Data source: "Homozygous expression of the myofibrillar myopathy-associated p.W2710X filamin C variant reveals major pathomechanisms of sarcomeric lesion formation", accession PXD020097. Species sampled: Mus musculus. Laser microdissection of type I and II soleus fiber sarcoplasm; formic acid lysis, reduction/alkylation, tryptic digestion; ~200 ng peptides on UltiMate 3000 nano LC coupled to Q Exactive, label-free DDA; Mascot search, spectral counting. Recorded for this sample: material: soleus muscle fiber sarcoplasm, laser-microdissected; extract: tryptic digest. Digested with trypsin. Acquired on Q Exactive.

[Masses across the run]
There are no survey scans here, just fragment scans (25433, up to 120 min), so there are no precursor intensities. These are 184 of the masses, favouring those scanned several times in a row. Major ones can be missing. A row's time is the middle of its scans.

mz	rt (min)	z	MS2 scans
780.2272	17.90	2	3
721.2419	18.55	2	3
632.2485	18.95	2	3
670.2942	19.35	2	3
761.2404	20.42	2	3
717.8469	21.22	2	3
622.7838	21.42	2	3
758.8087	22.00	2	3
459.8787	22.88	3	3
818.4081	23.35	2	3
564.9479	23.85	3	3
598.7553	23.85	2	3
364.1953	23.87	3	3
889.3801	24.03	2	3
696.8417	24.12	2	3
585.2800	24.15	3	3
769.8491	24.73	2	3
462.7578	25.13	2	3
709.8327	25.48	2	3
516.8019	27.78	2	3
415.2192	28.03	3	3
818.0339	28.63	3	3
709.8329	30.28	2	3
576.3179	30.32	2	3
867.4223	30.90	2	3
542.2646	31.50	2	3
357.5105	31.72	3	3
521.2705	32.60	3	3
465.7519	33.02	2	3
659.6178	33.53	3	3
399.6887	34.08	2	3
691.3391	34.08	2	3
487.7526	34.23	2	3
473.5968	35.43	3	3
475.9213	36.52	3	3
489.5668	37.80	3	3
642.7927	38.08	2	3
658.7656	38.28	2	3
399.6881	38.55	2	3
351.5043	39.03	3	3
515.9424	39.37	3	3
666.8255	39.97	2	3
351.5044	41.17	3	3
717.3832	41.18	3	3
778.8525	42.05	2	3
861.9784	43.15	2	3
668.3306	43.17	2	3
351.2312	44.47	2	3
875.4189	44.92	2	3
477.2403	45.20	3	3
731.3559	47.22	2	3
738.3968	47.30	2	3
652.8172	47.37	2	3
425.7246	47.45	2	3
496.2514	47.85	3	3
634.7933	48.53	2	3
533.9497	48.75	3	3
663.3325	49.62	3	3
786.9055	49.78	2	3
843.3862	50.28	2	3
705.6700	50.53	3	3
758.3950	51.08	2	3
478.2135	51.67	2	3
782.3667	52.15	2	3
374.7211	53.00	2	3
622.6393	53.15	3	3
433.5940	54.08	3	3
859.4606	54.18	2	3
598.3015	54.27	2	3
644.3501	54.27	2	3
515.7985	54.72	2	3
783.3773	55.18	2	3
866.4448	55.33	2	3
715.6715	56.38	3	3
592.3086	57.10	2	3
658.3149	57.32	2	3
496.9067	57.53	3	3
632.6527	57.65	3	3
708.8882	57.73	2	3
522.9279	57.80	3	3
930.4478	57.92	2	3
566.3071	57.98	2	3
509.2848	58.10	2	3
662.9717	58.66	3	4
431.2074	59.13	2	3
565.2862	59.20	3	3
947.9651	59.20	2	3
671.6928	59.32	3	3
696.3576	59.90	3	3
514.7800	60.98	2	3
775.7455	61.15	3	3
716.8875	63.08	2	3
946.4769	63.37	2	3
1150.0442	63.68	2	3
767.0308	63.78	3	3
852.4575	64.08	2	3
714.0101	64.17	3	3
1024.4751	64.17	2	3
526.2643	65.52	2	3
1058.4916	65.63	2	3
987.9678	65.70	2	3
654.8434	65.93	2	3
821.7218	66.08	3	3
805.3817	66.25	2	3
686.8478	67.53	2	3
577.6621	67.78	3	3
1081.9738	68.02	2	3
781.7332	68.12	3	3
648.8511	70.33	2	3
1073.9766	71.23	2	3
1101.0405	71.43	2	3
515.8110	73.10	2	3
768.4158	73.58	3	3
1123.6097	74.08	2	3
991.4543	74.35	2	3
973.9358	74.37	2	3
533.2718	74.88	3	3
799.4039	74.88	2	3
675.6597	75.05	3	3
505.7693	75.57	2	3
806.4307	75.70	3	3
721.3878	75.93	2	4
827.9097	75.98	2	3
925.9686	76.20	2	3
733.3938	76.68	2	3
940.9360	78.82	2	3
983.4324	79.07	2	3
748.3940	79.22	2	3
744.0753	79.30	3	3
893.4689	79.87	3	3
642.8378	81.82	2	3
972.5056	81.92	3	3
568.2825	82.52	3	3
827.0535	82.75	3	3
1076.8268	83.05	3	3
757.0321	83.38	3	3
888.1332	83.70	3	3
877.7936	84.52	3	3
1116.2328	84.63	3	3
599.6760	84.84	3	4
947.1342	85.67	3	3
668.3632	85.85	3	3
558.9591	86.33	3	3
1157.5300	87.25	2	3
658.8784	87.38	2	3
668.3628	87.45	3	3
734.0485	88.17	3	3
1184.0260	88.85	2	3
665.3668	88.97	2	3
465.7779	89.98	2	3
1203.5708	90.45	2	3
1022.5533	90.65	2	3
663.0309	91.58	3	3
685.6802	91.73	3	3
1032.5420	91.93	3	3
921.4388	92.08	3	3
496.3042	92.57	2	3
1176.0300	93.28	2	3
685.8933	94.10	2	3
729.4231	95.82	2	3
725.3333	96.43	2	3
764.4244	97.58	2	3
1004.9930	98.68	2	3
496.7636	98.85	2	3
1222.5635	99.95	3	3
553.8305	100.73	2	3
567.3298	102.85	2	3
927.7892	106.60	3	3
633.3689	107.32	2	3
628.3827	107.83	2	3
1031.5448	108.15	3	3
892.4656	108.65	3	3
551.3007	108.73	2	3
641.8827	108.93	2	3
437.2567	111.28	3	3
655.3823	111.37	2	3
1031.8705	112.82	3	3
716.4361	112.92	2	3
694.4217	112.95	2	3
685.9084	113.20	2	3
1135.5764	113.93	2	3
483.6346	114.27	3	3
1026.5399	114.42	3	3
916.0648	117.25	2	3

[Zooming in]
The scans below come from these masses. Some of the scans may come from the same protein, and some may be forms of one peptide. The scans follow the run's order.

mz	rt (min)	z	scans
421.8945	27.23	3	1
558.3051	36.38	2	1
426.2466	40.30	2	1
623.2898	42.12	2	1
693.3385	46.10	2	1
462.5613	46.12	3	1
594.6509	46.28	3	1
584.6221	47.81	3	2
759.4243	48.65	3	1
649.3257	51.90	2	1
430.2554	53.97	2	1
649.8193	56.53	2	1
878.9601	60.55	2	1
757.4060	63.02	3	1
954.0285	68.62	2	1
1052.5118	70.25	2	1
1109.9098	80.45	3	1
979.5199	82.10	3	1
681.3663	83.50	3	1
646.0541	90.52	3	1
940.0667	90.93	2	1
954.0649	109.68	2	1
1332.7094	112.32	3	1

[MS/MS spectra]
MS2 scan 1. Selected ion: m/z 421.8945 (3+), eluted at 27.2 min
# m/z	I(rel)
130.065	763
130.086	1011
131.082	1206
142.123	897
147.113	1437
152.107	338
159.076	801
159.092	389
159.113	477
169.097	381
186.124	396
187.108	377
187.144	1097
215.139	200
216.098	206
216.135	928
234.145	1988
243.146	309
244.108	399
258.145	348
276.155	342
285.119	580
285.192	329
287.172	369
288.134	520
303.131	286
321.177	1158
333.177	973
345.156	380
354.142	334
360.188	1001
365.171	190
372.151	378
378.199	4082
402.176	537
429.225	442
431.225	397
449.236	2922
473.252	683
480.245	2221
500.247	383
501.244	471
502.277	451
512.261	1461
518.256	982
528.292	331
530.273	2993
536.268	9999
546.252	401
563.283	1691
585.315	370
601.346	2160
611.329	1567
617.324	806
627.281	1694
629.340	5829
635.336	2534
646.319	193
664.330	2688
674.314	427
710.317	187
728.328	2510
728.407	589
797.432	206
Suggested sequence: KGTWGVVSAGSSK
P(correct): 99%
From: Titin (Ttn, A2ASS6)
Fragment assignments:
* 147.113 = y1
* 234.145 = y2
* 321.177 = y3
* 378.199 = y4
* 449.236 = y5
* 536.268 = y6
* 635.336 = y7
* 186.124 = b2
* 287.172 = b3
* 473.252 = b4
* 530.273 = b5
* 629.340 = b6
* 728.407 = b7
* 130.086 = y1-NH3
* 216.135 = y2-H2O
* 360.188 = y4-H2O
* 431.225 = y5-H2O
* 518.256 = y6-H2O
* 617.324 = y7-H2O
* 169.097 = b2-NH3
* 512.261 = b5-H2O
* 611.329 = b6-H2O
* 797.432 = b8-H2O
* 502.277 = a5
* 601.346 = a6
* 131.082 = GT-CO internal
* 159.076 = GT internal
* 159.113 = VS-CO internal
* 187.108 = VS internal
* 216.098 = SAG internal
* 244.108 = WG internal
* 258.145 = VSA internal
* 288.134 = TW internal
* 303.131 = SAGS internal
* 345.156 = GTW internal
* 402.176 = GTWG internal
* 159.092 = W immonium

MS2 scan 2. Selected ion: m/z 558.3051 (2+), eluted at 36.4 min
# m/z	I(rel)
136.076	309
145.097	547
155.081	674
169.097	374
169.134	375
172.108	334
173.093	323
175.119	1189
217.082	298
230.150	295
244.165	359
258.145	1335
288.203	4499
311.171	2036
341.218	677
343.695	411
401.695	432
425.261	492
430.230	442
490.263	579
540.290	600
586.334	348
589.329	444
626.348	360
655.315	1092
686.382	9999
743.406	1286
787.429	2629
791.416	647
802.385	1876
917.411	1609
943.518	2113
Suggested sequence: ATK(fo)TPVSDLR
P(correct): 90%
From: Titin (Ttn, A2ASS6)
Fragment assignments:
* 175.119 = y1
* 288.203 = y2
* 490.263 = y4
* 589.329 = y5
* 686.382 = y6
* 343.695 = y6 2+
* 787.429 = y7
* 943.518 = y8
* 173.093 = b2
* 430.230 = b4
* 626.348 = b6
* 155.081 = b2-H2O
* 311.171 = b3-H2O
* 145.097 = a2
* 230.150 = TK(fo)-CO internal
* 258.145 = TK(fo) internal

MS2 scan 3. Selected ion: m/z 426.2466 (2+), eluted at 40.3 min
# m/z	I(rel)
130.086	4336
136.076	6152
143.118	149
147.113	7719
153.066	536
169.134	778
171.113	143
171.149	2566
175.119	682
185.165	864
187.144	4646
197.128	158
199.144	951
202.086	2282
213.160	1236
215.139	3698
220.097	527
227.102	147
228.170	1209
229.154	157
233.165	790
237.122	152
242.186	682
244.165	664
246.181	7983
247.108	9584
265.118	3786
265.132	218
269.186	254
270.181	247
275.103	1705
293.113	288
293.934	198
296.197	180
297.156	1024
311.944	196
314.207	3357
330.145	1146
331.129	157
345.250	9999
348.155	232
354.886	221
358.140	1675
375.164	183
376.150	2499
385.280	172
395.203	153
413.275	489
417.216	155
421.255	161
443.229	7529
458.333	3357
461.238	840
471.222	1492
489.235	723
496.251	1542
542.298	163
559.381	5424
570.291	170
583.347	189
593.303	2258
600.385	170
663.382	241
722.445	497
Suggested sequence: EYTIVVK
P(correct): 70%
Not ruled out: EYTLVVK 30%
These differ only by I and L, which have the same mass.
From: Titin (Ttn, A2ASS6) (or a close relative)
Fragment assignments for the leading candidate:
* 147.113 = y1
* 246.181 = y2
* 345.250 = y3
* 458.333 = y4
* 559.381 = y5
* 722.445 = y6
* 293.113 = b2
* 130.086 = y1-NH3
* 228.170 = y2-H2O
* 229.154 = y2-NH3
* 275.103 = b2-H2O
* 376.150 = b3-H2O
* 489.235 = b4-H2O
* 265.118 = a2
* 171.149 = VV-CO internal
* 185.165 = IV-CO internal
* 187.144 = TI-CO internal
* 197.128 = TI-H2O internal
* 199.144 = VV internal
* 213.160 = IV internal
* 215.139 = TI internal
* 296.197 = TIV-H2O internal
* 314.207 = TIV internal
* 413.275 = TIVV internal
* 136.076 = Y immonium

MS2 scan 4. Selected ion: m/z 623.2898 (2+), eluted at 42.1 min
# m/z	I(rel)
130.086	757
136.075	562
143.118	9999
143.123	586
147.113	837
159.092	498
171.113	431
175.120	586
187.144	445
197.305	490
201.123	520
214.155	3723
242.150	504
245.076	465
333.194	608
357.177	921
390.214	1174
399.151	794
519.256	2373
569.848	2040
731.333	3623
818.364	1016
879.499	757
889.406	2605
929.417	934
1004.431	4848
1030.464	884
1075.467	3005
Suggested sequence: (cam)-IADASPDEGWK
P(correct): 85%
From: Titin (Ttn, A2ASS6)
Fragment assignments:
* 147.113 = y1
* 333.194 = y2
* 390.214 = y3
* 519.256 = y4
* 731.333 = y6
* 818.364 = y7
* 889.406 = y8
* 1004.431 = y9
* 1075.467 = y10
* 171.113 = b1
* 242.150 = b2
* 357.177 = b3
* 130.086 = y1-NH3
* 143.118 = a1
* 214.155 = a2
* 245.076 = DE internal
* 399.151 = PDEG internal
* 159.092 = W immonium

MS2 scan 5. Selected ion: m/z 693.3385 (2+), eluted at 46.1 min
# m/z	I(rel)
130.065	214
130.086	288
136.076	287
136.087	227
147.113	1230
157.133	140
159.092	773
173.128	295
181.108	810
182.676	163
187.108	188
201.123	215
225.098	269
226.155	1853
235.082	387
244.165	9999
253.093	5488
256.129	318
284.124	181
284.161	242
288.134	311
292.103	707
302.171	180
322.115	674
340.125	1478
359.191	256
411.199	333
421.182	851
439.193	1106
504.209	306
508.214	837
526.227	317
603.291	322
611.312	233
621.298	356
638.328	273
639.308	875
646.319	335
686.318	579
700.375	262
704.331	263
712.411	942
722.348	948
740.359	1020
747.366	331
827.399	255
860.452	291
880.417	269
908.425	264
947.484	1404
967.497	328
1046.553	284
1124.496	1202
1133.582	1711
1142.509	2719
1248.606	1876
Suggested sequence: HDSVSLTWTDPK
P(correct): 99%
From: Titin (Ttn, A2ASS6)
Fragment assignments:
* 147.113 = y1
* 244.165 = y2
* 359.191 = y3
* 646.319 = y5
* 747.366 = y6
* 860.452 = y7
* 947.484 = y8
* 1046.553 = y9
* 1133.582 = y10
* 1248.606 = y11
* 253.093 = b2
* 340.125 = b3
* 439.193 = b4
* 526.227 = b5
* 639.308 = b6
* 740.359 = b7
* 1142.509 = b10
* 130.086 = y1-NH3
* 226.155 = y2-H2O
* 235.082 = b2-H2O
* 322.115 = b3-H2O
* 421.182 = b4-H2O
* 508.214 = b5-H2O
* 621.298 = b6-H2O
* 722.348 = b7-H2O
* 908.425 = b8-H2O
* 1124.496 = b10-H2O
* 225.098 = a2
* 411.199 = a4
* 611.312 = a6
* 173.128 = SL-CO internal
* 187.108 = SV internal
* 201.123 = SL internal
* 284.161 = SLT-H2O internal
* 288.134 = TW internal
* 302.171 = SLT internal
* 504.209 = TWTD internal
* 159.092 = W immonium

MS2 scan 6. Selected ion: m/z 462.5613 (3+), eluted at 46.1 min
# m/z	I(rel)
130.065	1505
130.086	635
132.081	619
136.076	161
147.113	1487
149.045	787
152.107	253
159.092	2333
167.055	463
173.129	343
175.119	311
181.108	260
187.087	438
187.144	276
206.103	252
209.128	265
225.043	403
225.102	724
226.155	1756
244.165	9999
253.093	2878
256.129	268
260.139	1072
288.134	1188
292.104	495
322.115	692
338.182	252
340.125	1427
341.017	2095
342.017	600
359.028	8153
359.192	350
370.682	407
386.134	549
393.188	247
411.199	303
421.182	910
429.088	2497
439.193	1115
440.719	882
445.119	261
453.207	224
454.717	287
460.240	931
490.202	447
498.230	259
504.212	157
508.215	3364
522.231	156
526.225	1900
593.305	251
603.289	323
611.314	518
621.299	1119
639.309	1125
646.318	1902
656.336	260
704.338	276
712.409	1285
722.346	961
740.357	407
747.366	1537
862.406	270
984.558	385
The same neutral mass as scan 5, in a different charge state and at about the same time. The peaks in common include scan 5's b5, b6, b7, y1, y2, y3, y5 and y6.
Suggested sequence: HDSVSLTWTDPK
P(correct): 99%
From: Titin (Ttn, A2ASS6)
Fragment assignments:
* 147.113 = y1
* 244.165 = y2
* 359.192 = y3
* 460.240 = y4
* 646.318 = y5
* 747.366 = y6
* 253.093 = b2
* 340.125 = b3
* 439.193 = b4
* 526.225 = b5
* 639.309 = b6
* 740.357 = b7
* 370.682 = b7 2+
* 130.086 = y1-NH3
* 226.155 = y2-H2O
* 322.115 = b3-H2O
* 421.182 = b4-H2O
* 508.215 = b5-H2O
* 621.299 = b6-H2O
* 722.346 = b7-H2O
* 454.717 = b8-H2O 2+
* 411.199 = a4
* 498.230 = a5
* 611.314 = a6
* 260.139 = TW-CO internal
* 288.134 = TW internal
* 504.212 = TWTD internal
* 159.092 = W immonium

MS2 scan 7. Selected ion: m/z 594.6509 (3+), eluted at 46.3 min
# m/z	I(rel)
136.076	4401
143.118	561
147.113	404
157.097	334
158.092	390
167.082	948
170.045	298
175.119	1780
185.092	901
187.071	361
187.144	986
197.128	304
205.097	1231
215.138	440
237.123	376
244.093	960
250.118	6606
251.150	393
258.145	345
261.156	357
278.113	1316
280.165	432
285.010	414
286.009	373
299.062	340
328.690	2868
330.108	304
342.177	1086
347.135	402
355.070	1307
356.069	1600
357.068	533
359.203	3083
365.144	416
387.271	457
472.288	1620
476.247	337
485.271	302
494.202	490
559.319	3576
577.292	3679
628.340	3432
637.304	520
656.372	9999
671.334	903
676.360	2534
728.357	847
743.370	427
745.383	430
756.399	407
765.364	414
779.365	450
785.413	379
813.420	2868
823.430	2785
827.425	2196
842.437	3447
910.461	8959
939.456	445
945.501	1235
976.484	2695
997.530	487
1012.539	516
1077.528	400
Suggested sequence: VKAENEVGIGEPSLPSR
P(correct): 99%
From: Titin (Ttn, A2ASS6)
Fragment assignments:
* 175.119 = y1
* 359.203 = y3
* 472.288 = y4
* 559.319 = y5
* 280.165 = y5 2+
* 656.372 = y6
* 328.690 = y6 2+
* 785.413 = y7
* 842.437 = y8
* 1012.539 = y10
* 671.334 = b6
* 827.425 = b8
* 997.530 = b10
* 158.092 = y1-NH3
* 342.177 = y3-NH3

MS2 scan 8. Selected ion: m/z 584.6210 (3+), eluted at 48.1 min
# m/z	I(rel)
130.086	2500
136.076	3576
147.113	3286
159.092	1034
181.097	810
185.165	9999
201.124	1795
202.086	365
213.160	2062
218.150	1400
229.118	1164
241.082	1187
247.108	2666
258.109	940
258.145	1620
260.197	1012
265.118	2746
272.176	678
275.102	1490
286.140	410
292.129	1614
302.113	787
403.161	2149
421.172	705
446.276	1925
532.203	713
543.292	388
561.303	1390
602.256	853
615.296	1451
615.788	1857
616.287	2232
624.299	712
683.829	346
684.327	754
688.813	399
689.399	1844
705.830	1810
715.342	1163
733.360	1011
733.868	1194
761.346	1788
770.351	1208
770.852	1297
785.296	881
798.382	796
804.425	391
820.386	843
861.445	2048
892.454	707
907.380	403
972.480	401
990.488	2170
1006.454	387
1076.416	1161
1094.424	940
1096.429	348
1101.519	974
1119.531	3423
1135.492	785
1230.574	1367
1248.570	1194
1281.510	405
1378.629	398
Suggested sequence: LVEYQEEGDKDWIK
P(correct): 99%
From: Titin (Ttn, A2ASS6)
Fragment assignments:
* 147.113 = y1
* 260.197 = y2
* 446.276 = y3
* 561.303 = y4
* 689.399 = y5
* 804.425 = y6
* 861.445 = y7
* 990.488 = y8
* 1119.531 = y9
* 624.299 = y10 2+
* 705.830 = y11 2+
* 770.351 = y12 2+
* 213.160 = b2
* 130.086 = y1-NH3
* 543.292 = y4-H2O
* 972.480 = y8-H2O
* 1101.519 = y9-H2O
* 1230.574 = y10-NH3
* 615.296 = y10-H2O 2+
* 615.788 = y10-NH3 2+
* 761.346 = y12-H2O 2+
* 185.165 = a2
* 201.124 = VE-CO internal
* 229.118 = VE internal
* 258.109 = QE internal
* 292.129 = YQ internal
* 302.113 = DW internal
* 403.161 = EYQ-H2O internal
* 421.172 = EYQ internal
* 136.076 = Y immonium
* 159.092 = W immonium
* 616.287 = y10-NH3 2+ M+1
* 770.852 = y12 2+ M+1

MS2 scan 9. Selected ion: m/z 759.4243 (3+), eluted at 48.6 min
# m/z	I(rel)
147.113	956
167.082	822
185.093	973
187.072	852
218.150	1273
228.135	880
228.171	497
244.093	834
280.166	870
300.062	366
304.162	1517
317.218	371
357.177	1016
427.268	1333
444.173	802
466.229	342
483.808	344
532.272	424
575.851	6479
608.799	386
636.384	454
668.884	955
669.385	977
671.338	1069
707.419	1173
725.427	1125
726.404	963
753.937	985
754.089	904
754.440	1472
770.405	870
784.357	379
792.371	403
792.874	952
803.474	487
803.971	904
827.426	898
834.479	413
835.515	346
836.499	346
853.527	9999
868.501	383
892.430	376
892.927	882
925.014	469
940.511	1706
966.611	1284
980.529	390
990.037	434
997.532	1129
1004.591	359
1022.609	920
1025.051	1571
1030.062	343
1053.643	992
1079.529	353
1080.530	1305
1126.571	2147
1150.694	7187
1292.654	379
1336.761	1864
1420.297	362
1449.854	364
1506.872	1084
Compared with scan 7, this peptide measures about 494.32 Da heavier. Shared peaks include scan 7's b6, b8 and b10. Shifted by that mass, divided by the ion's charge: that scan's y3 to 853.527 (y8 here), y4 to 966.611 (y9 here), y5 to 1053.643 (y10 here), y6 to 1150.694 (y11 here), y6 2+ to 575.851 (y11 2+ here).
Suggested sequence: VKAENEVGIGEPSLPSRPVVAK
P(correct): 99%
From: Titin (Ttn, A2ASS6)
Fragment assignments:
* 147.113 = y1
* 218.150 = y2
* 317.218 = y3
* 853.527 = y8
* 427.268 = y8 2+
* 966.611 = y9
* 483.808 = y9 2+
* 1053.643 = y10
* 1150.694 = y11
* 575.851 = y11 2+
* 1336.761 = y13
* 668.884 = y13 2+
* 1449.854 = y14
* 725.427 = y14 2+
* 1506.872 = y15
* 753.937 = y15 2+
* 803.474 = y16 2+
* 925.014 = y18 2+
* 1025.051 = y20 2+
* 726.404 = y21 3+
* 228.171 = b2
* 671.338 = b6
* 770.405 = b7
* 827.426 = b8
* 940.511 = b9
* 997.532 = b10
* 1126.571 = b11
* 980.529 = b19 2+
* 1030.062 = b20 2+
* 835.515 = y8-H2O
* 836.499 = y8-NH3
* 1292.654 = b13-H2O
* 167.082 = PS-H2O internal
* 185.093 = PS internal
* 187.072 = GE internal
* 228.135 = GIG internal
* 244.093 = EN internal
* 357.177 = GIGE internal
* 444.173 = AENE internal
* 636.384 = PSRPVV internal
* 669.385 = y13 2+ M+1
* 754.440 = y15 2+ M+1
* 803.971 = y16 2+ M+1

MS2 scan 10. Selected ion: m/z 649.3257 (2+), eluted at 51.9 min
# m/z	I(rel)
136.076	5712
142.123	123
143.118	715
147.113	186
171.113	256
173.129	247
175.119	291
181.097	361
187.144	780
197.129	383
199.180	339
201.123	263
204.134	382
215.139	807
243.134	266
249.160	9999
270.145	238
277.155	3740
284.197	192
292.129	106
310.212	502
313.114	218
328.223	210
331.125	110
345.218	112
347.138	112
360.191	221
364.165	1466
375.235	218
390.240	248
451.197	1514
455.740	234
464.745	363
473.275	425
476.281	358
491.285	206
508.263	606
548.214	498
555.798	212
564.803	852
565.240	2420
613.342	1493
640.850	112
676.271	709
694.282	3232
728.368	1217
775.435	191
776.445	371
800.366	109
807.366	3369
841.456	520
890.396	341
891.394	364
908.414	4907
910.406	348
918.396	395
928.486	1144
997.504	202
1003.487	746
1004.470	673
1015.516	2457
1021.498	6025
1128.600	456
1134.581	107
Suggested sequence: YILTLENSC(cam)GK
P(correct): 99%
From: Titin (Ttn, A2ASS6)
Fragment assignments:
* 147.113 = y1
* 204.134 = y2
* 364.165 = y3
* 451.197 = y4
* 565.240 = y5
* 694.282 = y6
* 807.366 = y7
* 908.414 = y8
* 1021.498 = y9
* 1134.581 = y10
* 277.155 = b2
* 390.240 = b3
* 491.285 = b4
* 347.138 = y3-NH3
* 548.214 = y5-NH3
* 676.271 = y6-H2O
* 890.396 = y8-H2O
* 891.394 = y8-NH3
* 1003.487 = y9-H2O
* 1004.470 = y9-NH3
* 473.275 = b4-H2O
* 249.160 = a2
* 187.144 = LT-CO internal
* 197.129 = LT-H2O internal
* 215.139 = LT internal
* 243.134 = LE internal
* 310.212 = ILT-H2O internal
* 313.114 = ENS-H2O internal
* 328.223 = ILT internal
* 331.125 = ENS internal
* 136.076 = Y immonium
Probable second peptide in the scan: GLLSSLDHTSIR, 2+, precursor 649.86. Ions: b2 171.113, y1 175.119, b3 284.197, y3 375.235, y4 476.281, y5 613.342, y6 728.368, y7 841.456, y8 928.486, y9 1015.516, y10 1128.600

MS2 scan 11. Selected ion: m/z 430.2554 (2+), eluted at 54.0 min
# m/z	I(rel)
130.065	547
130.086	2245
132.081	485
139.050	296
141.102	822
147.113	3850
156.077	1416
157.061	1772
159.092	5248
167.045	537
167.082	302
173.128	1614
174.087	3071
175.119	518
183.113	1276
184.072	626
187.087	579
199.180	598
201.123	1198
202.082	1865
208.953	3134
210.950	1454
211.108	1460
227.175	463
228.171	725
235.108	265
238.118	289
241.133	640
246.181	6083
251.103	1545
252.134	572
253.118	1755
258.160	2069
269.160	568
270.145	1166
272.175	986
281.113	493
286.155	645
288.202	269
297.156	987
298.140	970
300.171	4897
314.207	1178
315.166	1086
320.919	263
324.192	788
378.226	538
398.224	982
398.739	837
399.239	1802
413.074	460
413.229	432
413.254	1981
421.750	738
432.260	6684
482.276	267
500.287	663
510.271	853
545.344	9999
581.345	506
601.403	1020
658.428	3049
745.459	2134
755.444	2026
Suggested sequence: NSLLWVK
P(correct): 50%
Not ruled out: NSILWVK 50%
These differ only by I and L, which have the same mass.
From: Titin (Ttn, A2ASS6) (or a close relative)
Fragment assignments for the leading candidate:
* 147.113 = y1
* 246.181 = y2
* 432.260 = y3
* 545.344 = y4
* 658.428 = y5
* 745.459 = y6
* 202.082 = b2
* 315.166 = b3
* 130.086 = y1-NH3
* 228.171 = y2-H2O
* 184.072 = b2-H2O
* 297.156 = b3-H2O
* 298.140 = b3-NH3
* 174.087 = a2
* 173.128 = SL-CO internal
* 183.113 = SL-H2O internal
* 199.180 = LL-CO internal
* 201.123 = SL internal
* 227.175 = LL internal
* 258.160 = WV-CO internal
* 272.175 = LW-CO internal
* 286.155 = WV internal
* 300.171 = LW internal
* 314.207 = SLL internal
* 399.239 = LWV internal
* 413.254 = LLW internal
* 500.287 = SLLW internal
* 159.092 = W immonium

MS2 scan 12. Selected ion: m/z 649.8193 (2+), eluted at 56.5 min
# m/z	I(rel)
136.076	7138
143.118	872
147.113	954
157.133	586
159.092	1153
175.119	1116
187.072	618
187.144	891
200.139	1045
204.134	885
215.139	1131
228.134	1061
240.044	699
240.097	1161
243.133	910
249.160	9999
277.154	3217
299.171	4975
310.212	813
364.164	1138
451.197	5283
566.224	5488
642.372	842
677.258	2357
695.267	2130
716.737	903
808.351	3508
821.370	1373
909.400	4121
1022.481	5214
Relative to scan 10, this peptide measures about 0.99 Da heavier. Recurring here: scan 10's b2, y1, y2, y3 and y4. Moved by the same mass: that scan's y5 to 566.224, y6 to 695.267, y7 to 808.351, y8 to 909.400, y9 to 1022.481.
Suggested sequence: YILTLEN(deam)SC(cam)GK
P(correct): 99%
From: Titin (Ttn, A2ASS6)
Fragment assignments:
* 147.113 = y1
* 204.134 = y2
* 364.164 = y3
* 451.197 = y4
* 566.224 = y5
* 695.267 = y6
* 808.351 = y7
* 909.400 = y8
* 1022.481 = y9
* 277.154 = b2
* 677.258 = y6-H2O
* 249.160 = a2
* 187.144 = LT-CO internal
* 215.139 = LT internal
* 243.133 = LE internal
* 136.076 = Y immonium

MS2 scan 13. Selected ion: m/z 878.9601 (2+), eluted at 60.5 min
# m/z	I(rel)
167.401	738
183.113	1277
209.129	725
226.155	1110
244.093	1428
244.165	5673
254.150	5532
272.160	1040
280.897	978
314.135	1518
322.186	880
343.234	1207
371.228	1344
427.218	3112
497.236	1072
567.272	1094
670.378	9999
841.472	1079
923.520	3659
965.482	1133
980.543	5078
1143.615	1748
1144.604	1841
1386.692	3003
Suggested sequence: VTAVNEYGPGVPTDIPK
P(correct): 90%
From: Titin (Ttn, A2ASS6)
Fragment assignments:
* 244.165 = y2
* 670.378 = y6
* 923.520 = y9
* 980.543 = y10
* 1143.615 = y11
* 1386.692 = y13
* 272.160 = b3
* 371.228 = b4
* 226.155 = y2-H2O
* 183.113 = b2-H2O
* 254.150 = b3-H2O
* 343.234 = a4
* 244.093 = NE internal
* 314.135 = PTD internal
* 427.218 = PTDI internal

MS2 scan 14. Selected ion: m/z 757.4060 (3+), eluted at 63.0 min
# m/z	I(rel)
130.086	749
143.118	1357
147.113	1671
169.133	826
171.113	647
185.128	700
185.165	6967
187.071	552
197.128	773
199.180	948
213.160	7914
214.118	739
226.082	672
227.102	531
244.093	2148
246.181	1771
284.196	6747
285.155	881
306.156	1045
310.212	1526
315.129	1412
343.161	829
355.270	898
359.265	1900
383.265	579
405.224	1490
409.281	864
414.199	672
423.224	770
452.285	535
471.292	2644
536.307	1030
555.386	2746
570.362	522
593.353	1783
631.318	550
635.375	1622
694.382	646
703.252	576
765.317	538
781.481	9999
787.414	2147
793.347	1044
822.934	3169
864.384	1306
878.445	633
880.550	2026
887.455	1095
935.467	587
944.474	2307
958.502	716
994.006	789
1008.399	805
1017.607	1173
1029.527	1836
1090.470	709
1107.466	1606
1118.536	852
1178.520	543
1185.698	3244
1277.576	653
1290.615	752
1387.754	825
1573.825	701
Suggested sequence: VLAVNEAGESDPAHVPEPVLVK
P(correct): 99%
From: Titin (Ttn, A2ASS6)
Fragment assignments:
* 147.113 = y1
* 246.181 = y2
* 359.265 = y3
* 555.386 = y5
* 781.481 = y7
* 880.550 = y8
* 1017.607 = y9
* 1185.698 = y11
* 593.353 = y11 2+
* 1387.754 = y13
* 694.382 = y13 2+
* 1573.825 = y15
* 787.414 = y15 2+
* 822.934 = y16 2+
* 887.455 = y17 2+
* 944.474 = y18 2+
* 994.006 = y19 2+
* 1029.527 = y20 2+
* 213.160 = b2
* 284.196 = b3
* 383.265 = b4
* 130.086 = y1-NH3
* 878.445 = y17-H2O 2+
* 935.467 = y18-H2O 2+
* 185.165 = a2
* 355.270 = a4
* 143.118 = AV-CO internal
* 169.133 = VP-CO internal
* 171.113 = AV internal
* 185.128 = LA internal
* 187.071 = GE internal
* 197.128 = VP internal
* 214.118 = VN internal
* 226.082 = NE-H2O internal
* 227.102 = PE internal
* 244.093 = NE internal
* 285.155 = AVN internal
* 306.156 = PAH internal
* 310.212 = PVL internal
* 315.129 = NEA internal
* 343.161 = VNE internal
* 405.224 = PAHV internal
* 409.281 = PVLV internal
* 414.199 = AVNE internal
* 423.224 = VPEP internal
* 536.307 = PEPVL internal
* 631.318 = PAHVPE internal
* 635.375 = PEPVLV internal

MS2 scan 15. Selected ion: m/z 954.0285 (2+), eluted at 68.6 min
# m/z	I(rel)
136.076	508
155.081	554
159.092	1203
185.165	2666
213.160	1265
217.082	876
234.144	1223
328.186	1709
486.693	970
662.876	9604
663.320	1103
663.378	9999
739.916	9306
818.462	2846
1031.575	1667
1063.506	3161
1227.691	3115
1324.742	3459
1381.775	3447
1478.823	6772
Suggested sequence: VLDTPGPPVNVTVK(fo)EVSK
P(correct): 90%
From: Titin (Ttn, A2ASS6)
Fragment assignments:
* 234.144 = y2
* 818.462 = y7
* 1031.575 = y9
* 1227.691 = y11
* 1324.742 = y12
* 662.876 = y12 2+
* 1381.775 = y13
* 1478.823 = y14
* 739.916 = y14 2+
* 213.160 = b2
* 328.186 = b3
* 185.165 = a2
* 155.081 = PG internal
* 217.082 = DT internal
* 663.378 = y12 2+ M+1

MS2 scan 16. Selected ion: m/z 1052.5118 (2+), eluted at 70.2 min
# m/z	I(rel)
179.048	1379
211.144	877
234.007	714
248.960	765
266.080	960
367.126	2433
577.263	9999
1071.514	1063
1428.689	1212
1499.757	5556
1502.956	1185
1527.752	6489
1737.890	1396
Suggested sequence: ETSRPNWAQVSATVPITSC(cam)
P(correct): 90%
From: Titin (Ttn, A2ASS6)
Fragment assignments:
* 179.048 = y1
* 266.080 = y2
* 367.126 = y3
* 577.263 = y5
* 1428.689 = b13
* 1527.752 = b14
* 1737.890 = b16
* 1499.757 = a14
* 211.144 = PI internal

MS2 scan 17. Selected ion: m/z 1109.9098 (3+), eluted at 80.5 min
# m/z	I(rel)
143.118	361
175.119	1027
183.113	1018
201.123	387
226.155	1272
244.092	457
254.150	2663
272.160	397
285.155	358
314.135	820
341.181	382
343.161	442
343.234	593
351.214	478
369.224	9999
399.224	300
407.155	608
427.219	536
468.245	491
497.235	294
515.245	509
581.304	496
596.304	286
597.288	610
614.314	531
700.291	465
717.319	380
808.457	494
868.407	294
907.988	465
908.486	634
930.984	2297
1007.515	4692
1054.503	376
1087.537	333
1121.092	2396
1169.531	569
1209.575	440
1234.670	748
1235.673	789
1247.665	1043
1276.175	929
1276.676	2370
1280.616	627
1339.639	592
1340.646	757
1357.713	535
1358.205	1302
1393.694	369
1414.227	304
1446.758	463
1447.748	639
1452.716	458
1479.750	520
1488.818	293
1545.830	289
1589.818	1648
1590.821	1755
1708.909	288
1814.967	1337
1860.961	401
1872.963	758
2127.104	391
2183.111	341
Suggested sequence: VTAVNEYGPGVPTDIPKPVLASDPLSEPDPPR
P(correct): 90%
From: Titin (Ttn, A2ASS6)
Fragment assignments:
* 175.119 = y1
* 369.224 = y3
* 581.304 = y5
* 1007.515 = y9
* 1209.575 = y11
* 1280.616 = y12
* 1393.694 = y13
* 1589.818 = y15
* 1814.967 = y17
* 907.988 = y17 2+
* 1121.092 = y21 2+
* 1247.665 = y24 2+
* 1276.175 = y25 2+
* 1357.713 = y26 2+
* 201.123 = b2
* 272.160 = b3
* 614.314 = b6
* 1087.537 = b11
* 351.214 = y3-H2O
* 2127.104 = y20-NH3
* 183.113 = b2-H2O
* 254.150 = b3-H2O
* 468.245 = b5-NH3
* 596.304 = b6-H2O
* 597.288 = b6-NH3
* 1414.227 = b28-NH3 2+
* 226.155 = PK internal
* 244.092 = NE internal
* 285.155 = AVN internal
* 314.135 = PTD internal
* 343.161 = VNE internal
* 407.155 = NEY internal
* 427.219 = PTDI internal
* 908.486 = y17 2+ M+1
* 1276.676 = y25 2+ M+1
* 1358.205 = y26 2+ M+1
* 1590.821 = y15 M+1

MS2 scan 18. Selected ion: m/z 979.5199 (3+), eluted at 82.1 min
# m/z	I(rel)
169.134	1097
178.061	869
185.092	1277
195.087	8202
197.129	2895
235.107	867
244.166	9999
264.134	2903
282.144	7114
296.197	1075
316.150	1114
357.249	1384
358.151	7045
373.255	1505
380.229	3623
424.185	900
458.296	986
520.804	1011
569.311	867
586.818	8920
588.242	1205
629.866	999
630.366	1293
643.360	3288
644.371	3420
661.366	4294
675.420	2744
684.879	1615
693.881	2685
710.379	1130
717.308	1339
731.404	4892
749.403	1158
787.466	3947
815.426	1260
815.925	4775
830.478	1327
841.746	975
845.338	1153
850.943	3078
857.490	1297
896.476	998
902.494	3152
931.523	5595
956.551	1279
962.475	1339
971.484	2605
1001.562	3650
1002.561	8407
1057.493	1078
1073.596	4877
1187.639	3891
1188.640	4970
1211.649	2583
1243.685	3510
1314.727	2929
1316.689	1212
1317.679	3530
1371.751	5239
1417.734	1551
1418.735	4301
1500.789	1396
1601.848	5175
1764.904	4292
Suggested sequence: FSPPSPPGKPVVTDITENAATVSWTLPK
P(correct): 90%
From: Titin (Ttn, A2ASS6)
Fragment assignments:
* 244.166 = y2
* 357.249 = y3
* 458.296 = y4
* 644.371 = y5
* 731.404 = y6
* 830.478 = y7
* 931.523 = y8
* 1002.561 = y9
* 1073.596 = y10
* 1187.639 = y11
* 1316.689 = y12
* 1417.734 = y13
* 235.107 = b2
* 264.134 = SPP-H2O internal
* 282.144 = SPP internal
* 296.197 = PVV internal
* 316.150 = VTD internal
* 380.229 = PPGK internal
* 1188.640 = y11 M+1
Probable second peptide in the scan: GHYTEGAELVDSVLDVVR, 2+, precursor 980.00. Ions: b2 195.087, b3 358.151, y3 373.255, b5 588.242, y7 787.466, b8 845.338, y8 902.494, y9 1001.562, b10 1057.493, y11 1243.685, y12 1314.727, y13 1371.751, y14 1500.789, y16 1764.904

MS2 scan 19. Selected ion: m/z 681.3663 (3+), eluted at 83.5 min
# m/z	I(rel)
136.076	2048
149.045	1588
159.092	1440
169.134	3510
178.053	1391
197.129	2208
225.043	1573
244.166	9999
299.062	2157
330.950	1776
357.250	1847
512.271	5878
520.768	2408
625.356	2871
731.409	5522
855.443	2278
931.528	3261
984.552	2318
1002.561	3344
Against scan 18, the neutral mass is about 894.46 Da lighter. The peaks in common include that scan's y2, y3, y6, y8 and y9.
Suggested sequence: PVVTDITENAATVSWTLPK
P(correct): 99%
From: Titin (Ttn, A2ASS6)
Fragment assignments:
* 244.166 = y2
* 357.250 = y3
* 731.409 = y6
* 931.528 = y8
* 1002.561 = y9
* 197.129 = b2
* 512.271 = b5
* 625.356 = b6
* 855.443 = b8
* 984.552 = y9-H2O
* 169.134 = a2
* 159.092 = W immonium

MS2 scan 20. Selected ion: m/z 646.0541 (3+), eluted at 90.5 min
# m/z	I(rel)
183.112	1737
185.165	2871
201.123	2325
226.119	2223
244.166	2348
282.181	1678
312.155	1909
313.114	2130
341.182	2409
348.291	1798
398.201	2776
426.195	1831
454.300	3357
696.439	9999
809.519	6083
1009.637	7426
Suggested sequence: AGDSIVLSAISILGK(cam)PLPK
P(correct): 40%
From: Titin (Ttn, A2ASS6), if the peptide is right
Fragment assignments:
* 244.166 = y2
* 454.300 = y4
* 696.439 = y6
* 809.519 = y7
* 1009.637 = y9
* 313.114 = b4-H2O
* 426.195 = b5-H2O
* 183.112 = SI-H2O internal
* 201.123 = SI internal

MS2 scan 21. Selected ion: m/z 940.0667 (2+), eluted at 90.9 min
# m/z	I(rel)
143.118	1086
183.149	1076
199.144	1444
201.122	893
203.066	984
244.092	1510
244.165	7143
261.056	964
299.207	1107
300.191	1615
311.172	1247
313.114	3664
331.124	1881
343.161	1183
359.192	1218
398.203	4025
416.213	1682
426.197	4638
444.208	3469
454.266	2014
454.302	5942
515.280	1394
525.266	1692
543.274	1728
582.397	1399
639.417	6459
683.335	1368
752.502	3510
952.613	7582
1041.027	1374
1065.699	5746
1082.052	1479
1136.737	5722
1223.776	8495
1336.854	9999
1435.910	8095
Suggested sequence: AGDSIVLSAISILGKPLPK
P(correct): 99%
From: Titin (Ttn, A2ASS6)
Fragment assignments:
* 244.165 = y2
* 454.302 = y4
* 582.397 = y5
* 639.417 = y6
* 752.502 = y7
* 952.613 = y9
* 1065.699 = y10
* 1136.737 = y11
* 1223.776 = y12
* 1336.854 = y13
* 1435.910 = y14
* 244.092 = b3
* 331.124 = b4
* 444.208 = b5
* 543.274 = b6
* 313.114 = b4-H2O
* 426.197 = b5-H2O
* 525.266 = b6-H2O
* 416.213 = a5
* 515.280 = a6
* 201.122 = SI internal
* 203.066 = DS internal
* 299.207 = LGK internal
* 300.191 = SIV internal
* 359.192 = SAIS internal

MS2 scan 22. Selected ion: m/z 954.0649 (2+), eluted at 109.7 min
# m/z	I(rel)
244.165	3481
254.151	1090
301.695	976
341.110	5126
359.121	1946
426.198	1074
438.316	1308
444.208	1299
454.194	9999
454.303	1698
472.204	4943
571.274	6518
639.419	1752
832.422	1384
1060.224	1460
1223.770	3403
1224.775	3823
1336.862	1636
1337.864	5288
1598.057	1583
Suggested sequence: (fo)-AGDSIVLSAISILGKPLPK
P(correct): 35%
From: Titin (Ttn, A2ASS6), if the peptide is right
Fragment assignments:
* 244.165 = y2
* 454.303 = y4
* 639.419 = y6
* 1223.770 = y12
* 1336.862 = y13
* 359.121 = b4
* 472.204 = b5
* 571.274 = b6
* 341.110 = b4-H2O
* 454.194 = b5-H2O
* 444.208 = a5
* 1224.775 = y12 M+1

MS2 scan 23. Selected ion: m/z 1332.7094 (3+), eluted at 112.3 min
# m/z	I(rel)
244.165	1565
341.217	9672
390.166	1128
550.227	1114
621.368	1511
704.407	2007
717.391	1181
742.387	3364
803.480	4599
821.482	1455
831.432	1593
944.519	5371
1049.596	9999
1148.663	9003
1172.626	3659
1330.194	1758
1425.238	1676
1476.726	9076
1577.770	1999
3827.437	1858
Suggested sequence: TVAVHLTVLDVPGPPTGPINILDVTPEYMTISWQPPK
P(correct): 90%
From: Titin (Ttn, A2ASS6)
Fragment assignments:
* 244.165 = y2
* 341.217 = y3
* 742.387 = y6
* 1476.726 = y12
* 1577.770 = y13
* 621.368 = b6
* 821.482 = b8
* 1049.596 = b10
* 1148.663 = b11
* 704.407 = b7-H2O
* 803.480 = b8-H2O
* 390.166 = PEY internal

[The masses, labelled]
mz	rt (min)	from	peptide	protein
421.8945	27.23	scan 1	KGTWGVVSAGSSK	Ttn
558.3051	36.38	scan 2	ATK(fo)TPVSDLR	Ttn
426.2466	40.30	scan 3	EYTIVVK (I or L uncertain)	Ttn (or a close relative)
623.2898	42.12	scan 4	(cam)-IADASPDEGWK	Ttn
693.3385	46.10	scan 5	HDSVSLTWTDPK	Ttn
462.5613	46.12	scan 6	HDSVSLTWTDPK	Ttn
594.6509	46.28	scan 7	VKAENEVGIGEPSLPSR	Ttn
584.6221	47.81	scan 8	LVEYQEEGDKDWIK	Ttn
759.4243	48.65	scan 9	VKAENEVGIGEPSLPSRPVVAK	Ttn
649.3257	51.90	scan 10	YILTLENSC(cam)GK	Ttn
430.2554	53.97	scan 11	NSLLWVK (I or L uncertain)	Ttn (or a close relative)
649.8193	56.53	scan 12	YILTLEN(deam)SC(cam)GK	Ttn
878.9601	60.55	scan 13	VTAVNEYGPGVPTDIPK	Ttn
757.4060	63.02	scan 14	VLAVNEAGESDPAHVPEPVLVK	Ttn
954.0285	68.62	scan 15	VLDTPGPPVNVTVK(fo)EVSK	Ttn
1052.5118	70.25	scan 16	ETSRPNWAQVSATVPITSC(cam)	Ttn
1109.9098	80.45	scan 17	VTAVNEYGPGVPTDIPKPVLASDPLSEPDPPR	Ttn
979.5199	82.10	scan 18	FSPPSPPGKPVVTDITENAATVSWTLPK	Ttn
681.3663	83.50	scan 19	PVVTDITENAATVSWTLPK	Ttn
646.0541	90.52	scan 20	AGDSIVLSAISILGK(cam)PLPK (only a guess)	Ttn, if the peptide is right
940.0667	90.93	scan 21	AGDSIVLSAISILGKPLPK	Ttn
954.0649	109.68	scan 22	(fo)-AGDSIVLSAISILGKPLPK (only a guess)	Ttn, if the peptide is right
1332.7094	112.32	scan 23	TVAVHLTVLDVPGPPTGPINILDVTPEYMTISWQPPK	Ttn

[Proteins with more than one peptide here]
- Scans 1, 2, 3, 4, 5, 6, 7, 8, 9, 10, 11, 12, 13, 14, 15, 16, 17, 18, 19, 21 and 23: 19 peptides of Titin (Ttn, A2ASS6). These scans cover residues 18978-18999, 19234-19247, 19382-19418, 19437-19449, 19490-19517, 20259-20280, 20328-20338, 20561-20592, 20923-20929, 21218-21236, 21553-21563, 21565-21589, 21978-21989, 22181-22199 and 22410-22419 of its 35213 residues. 2 of the peptides could also come from a close relative. Scans 20 and 22 may belong here too.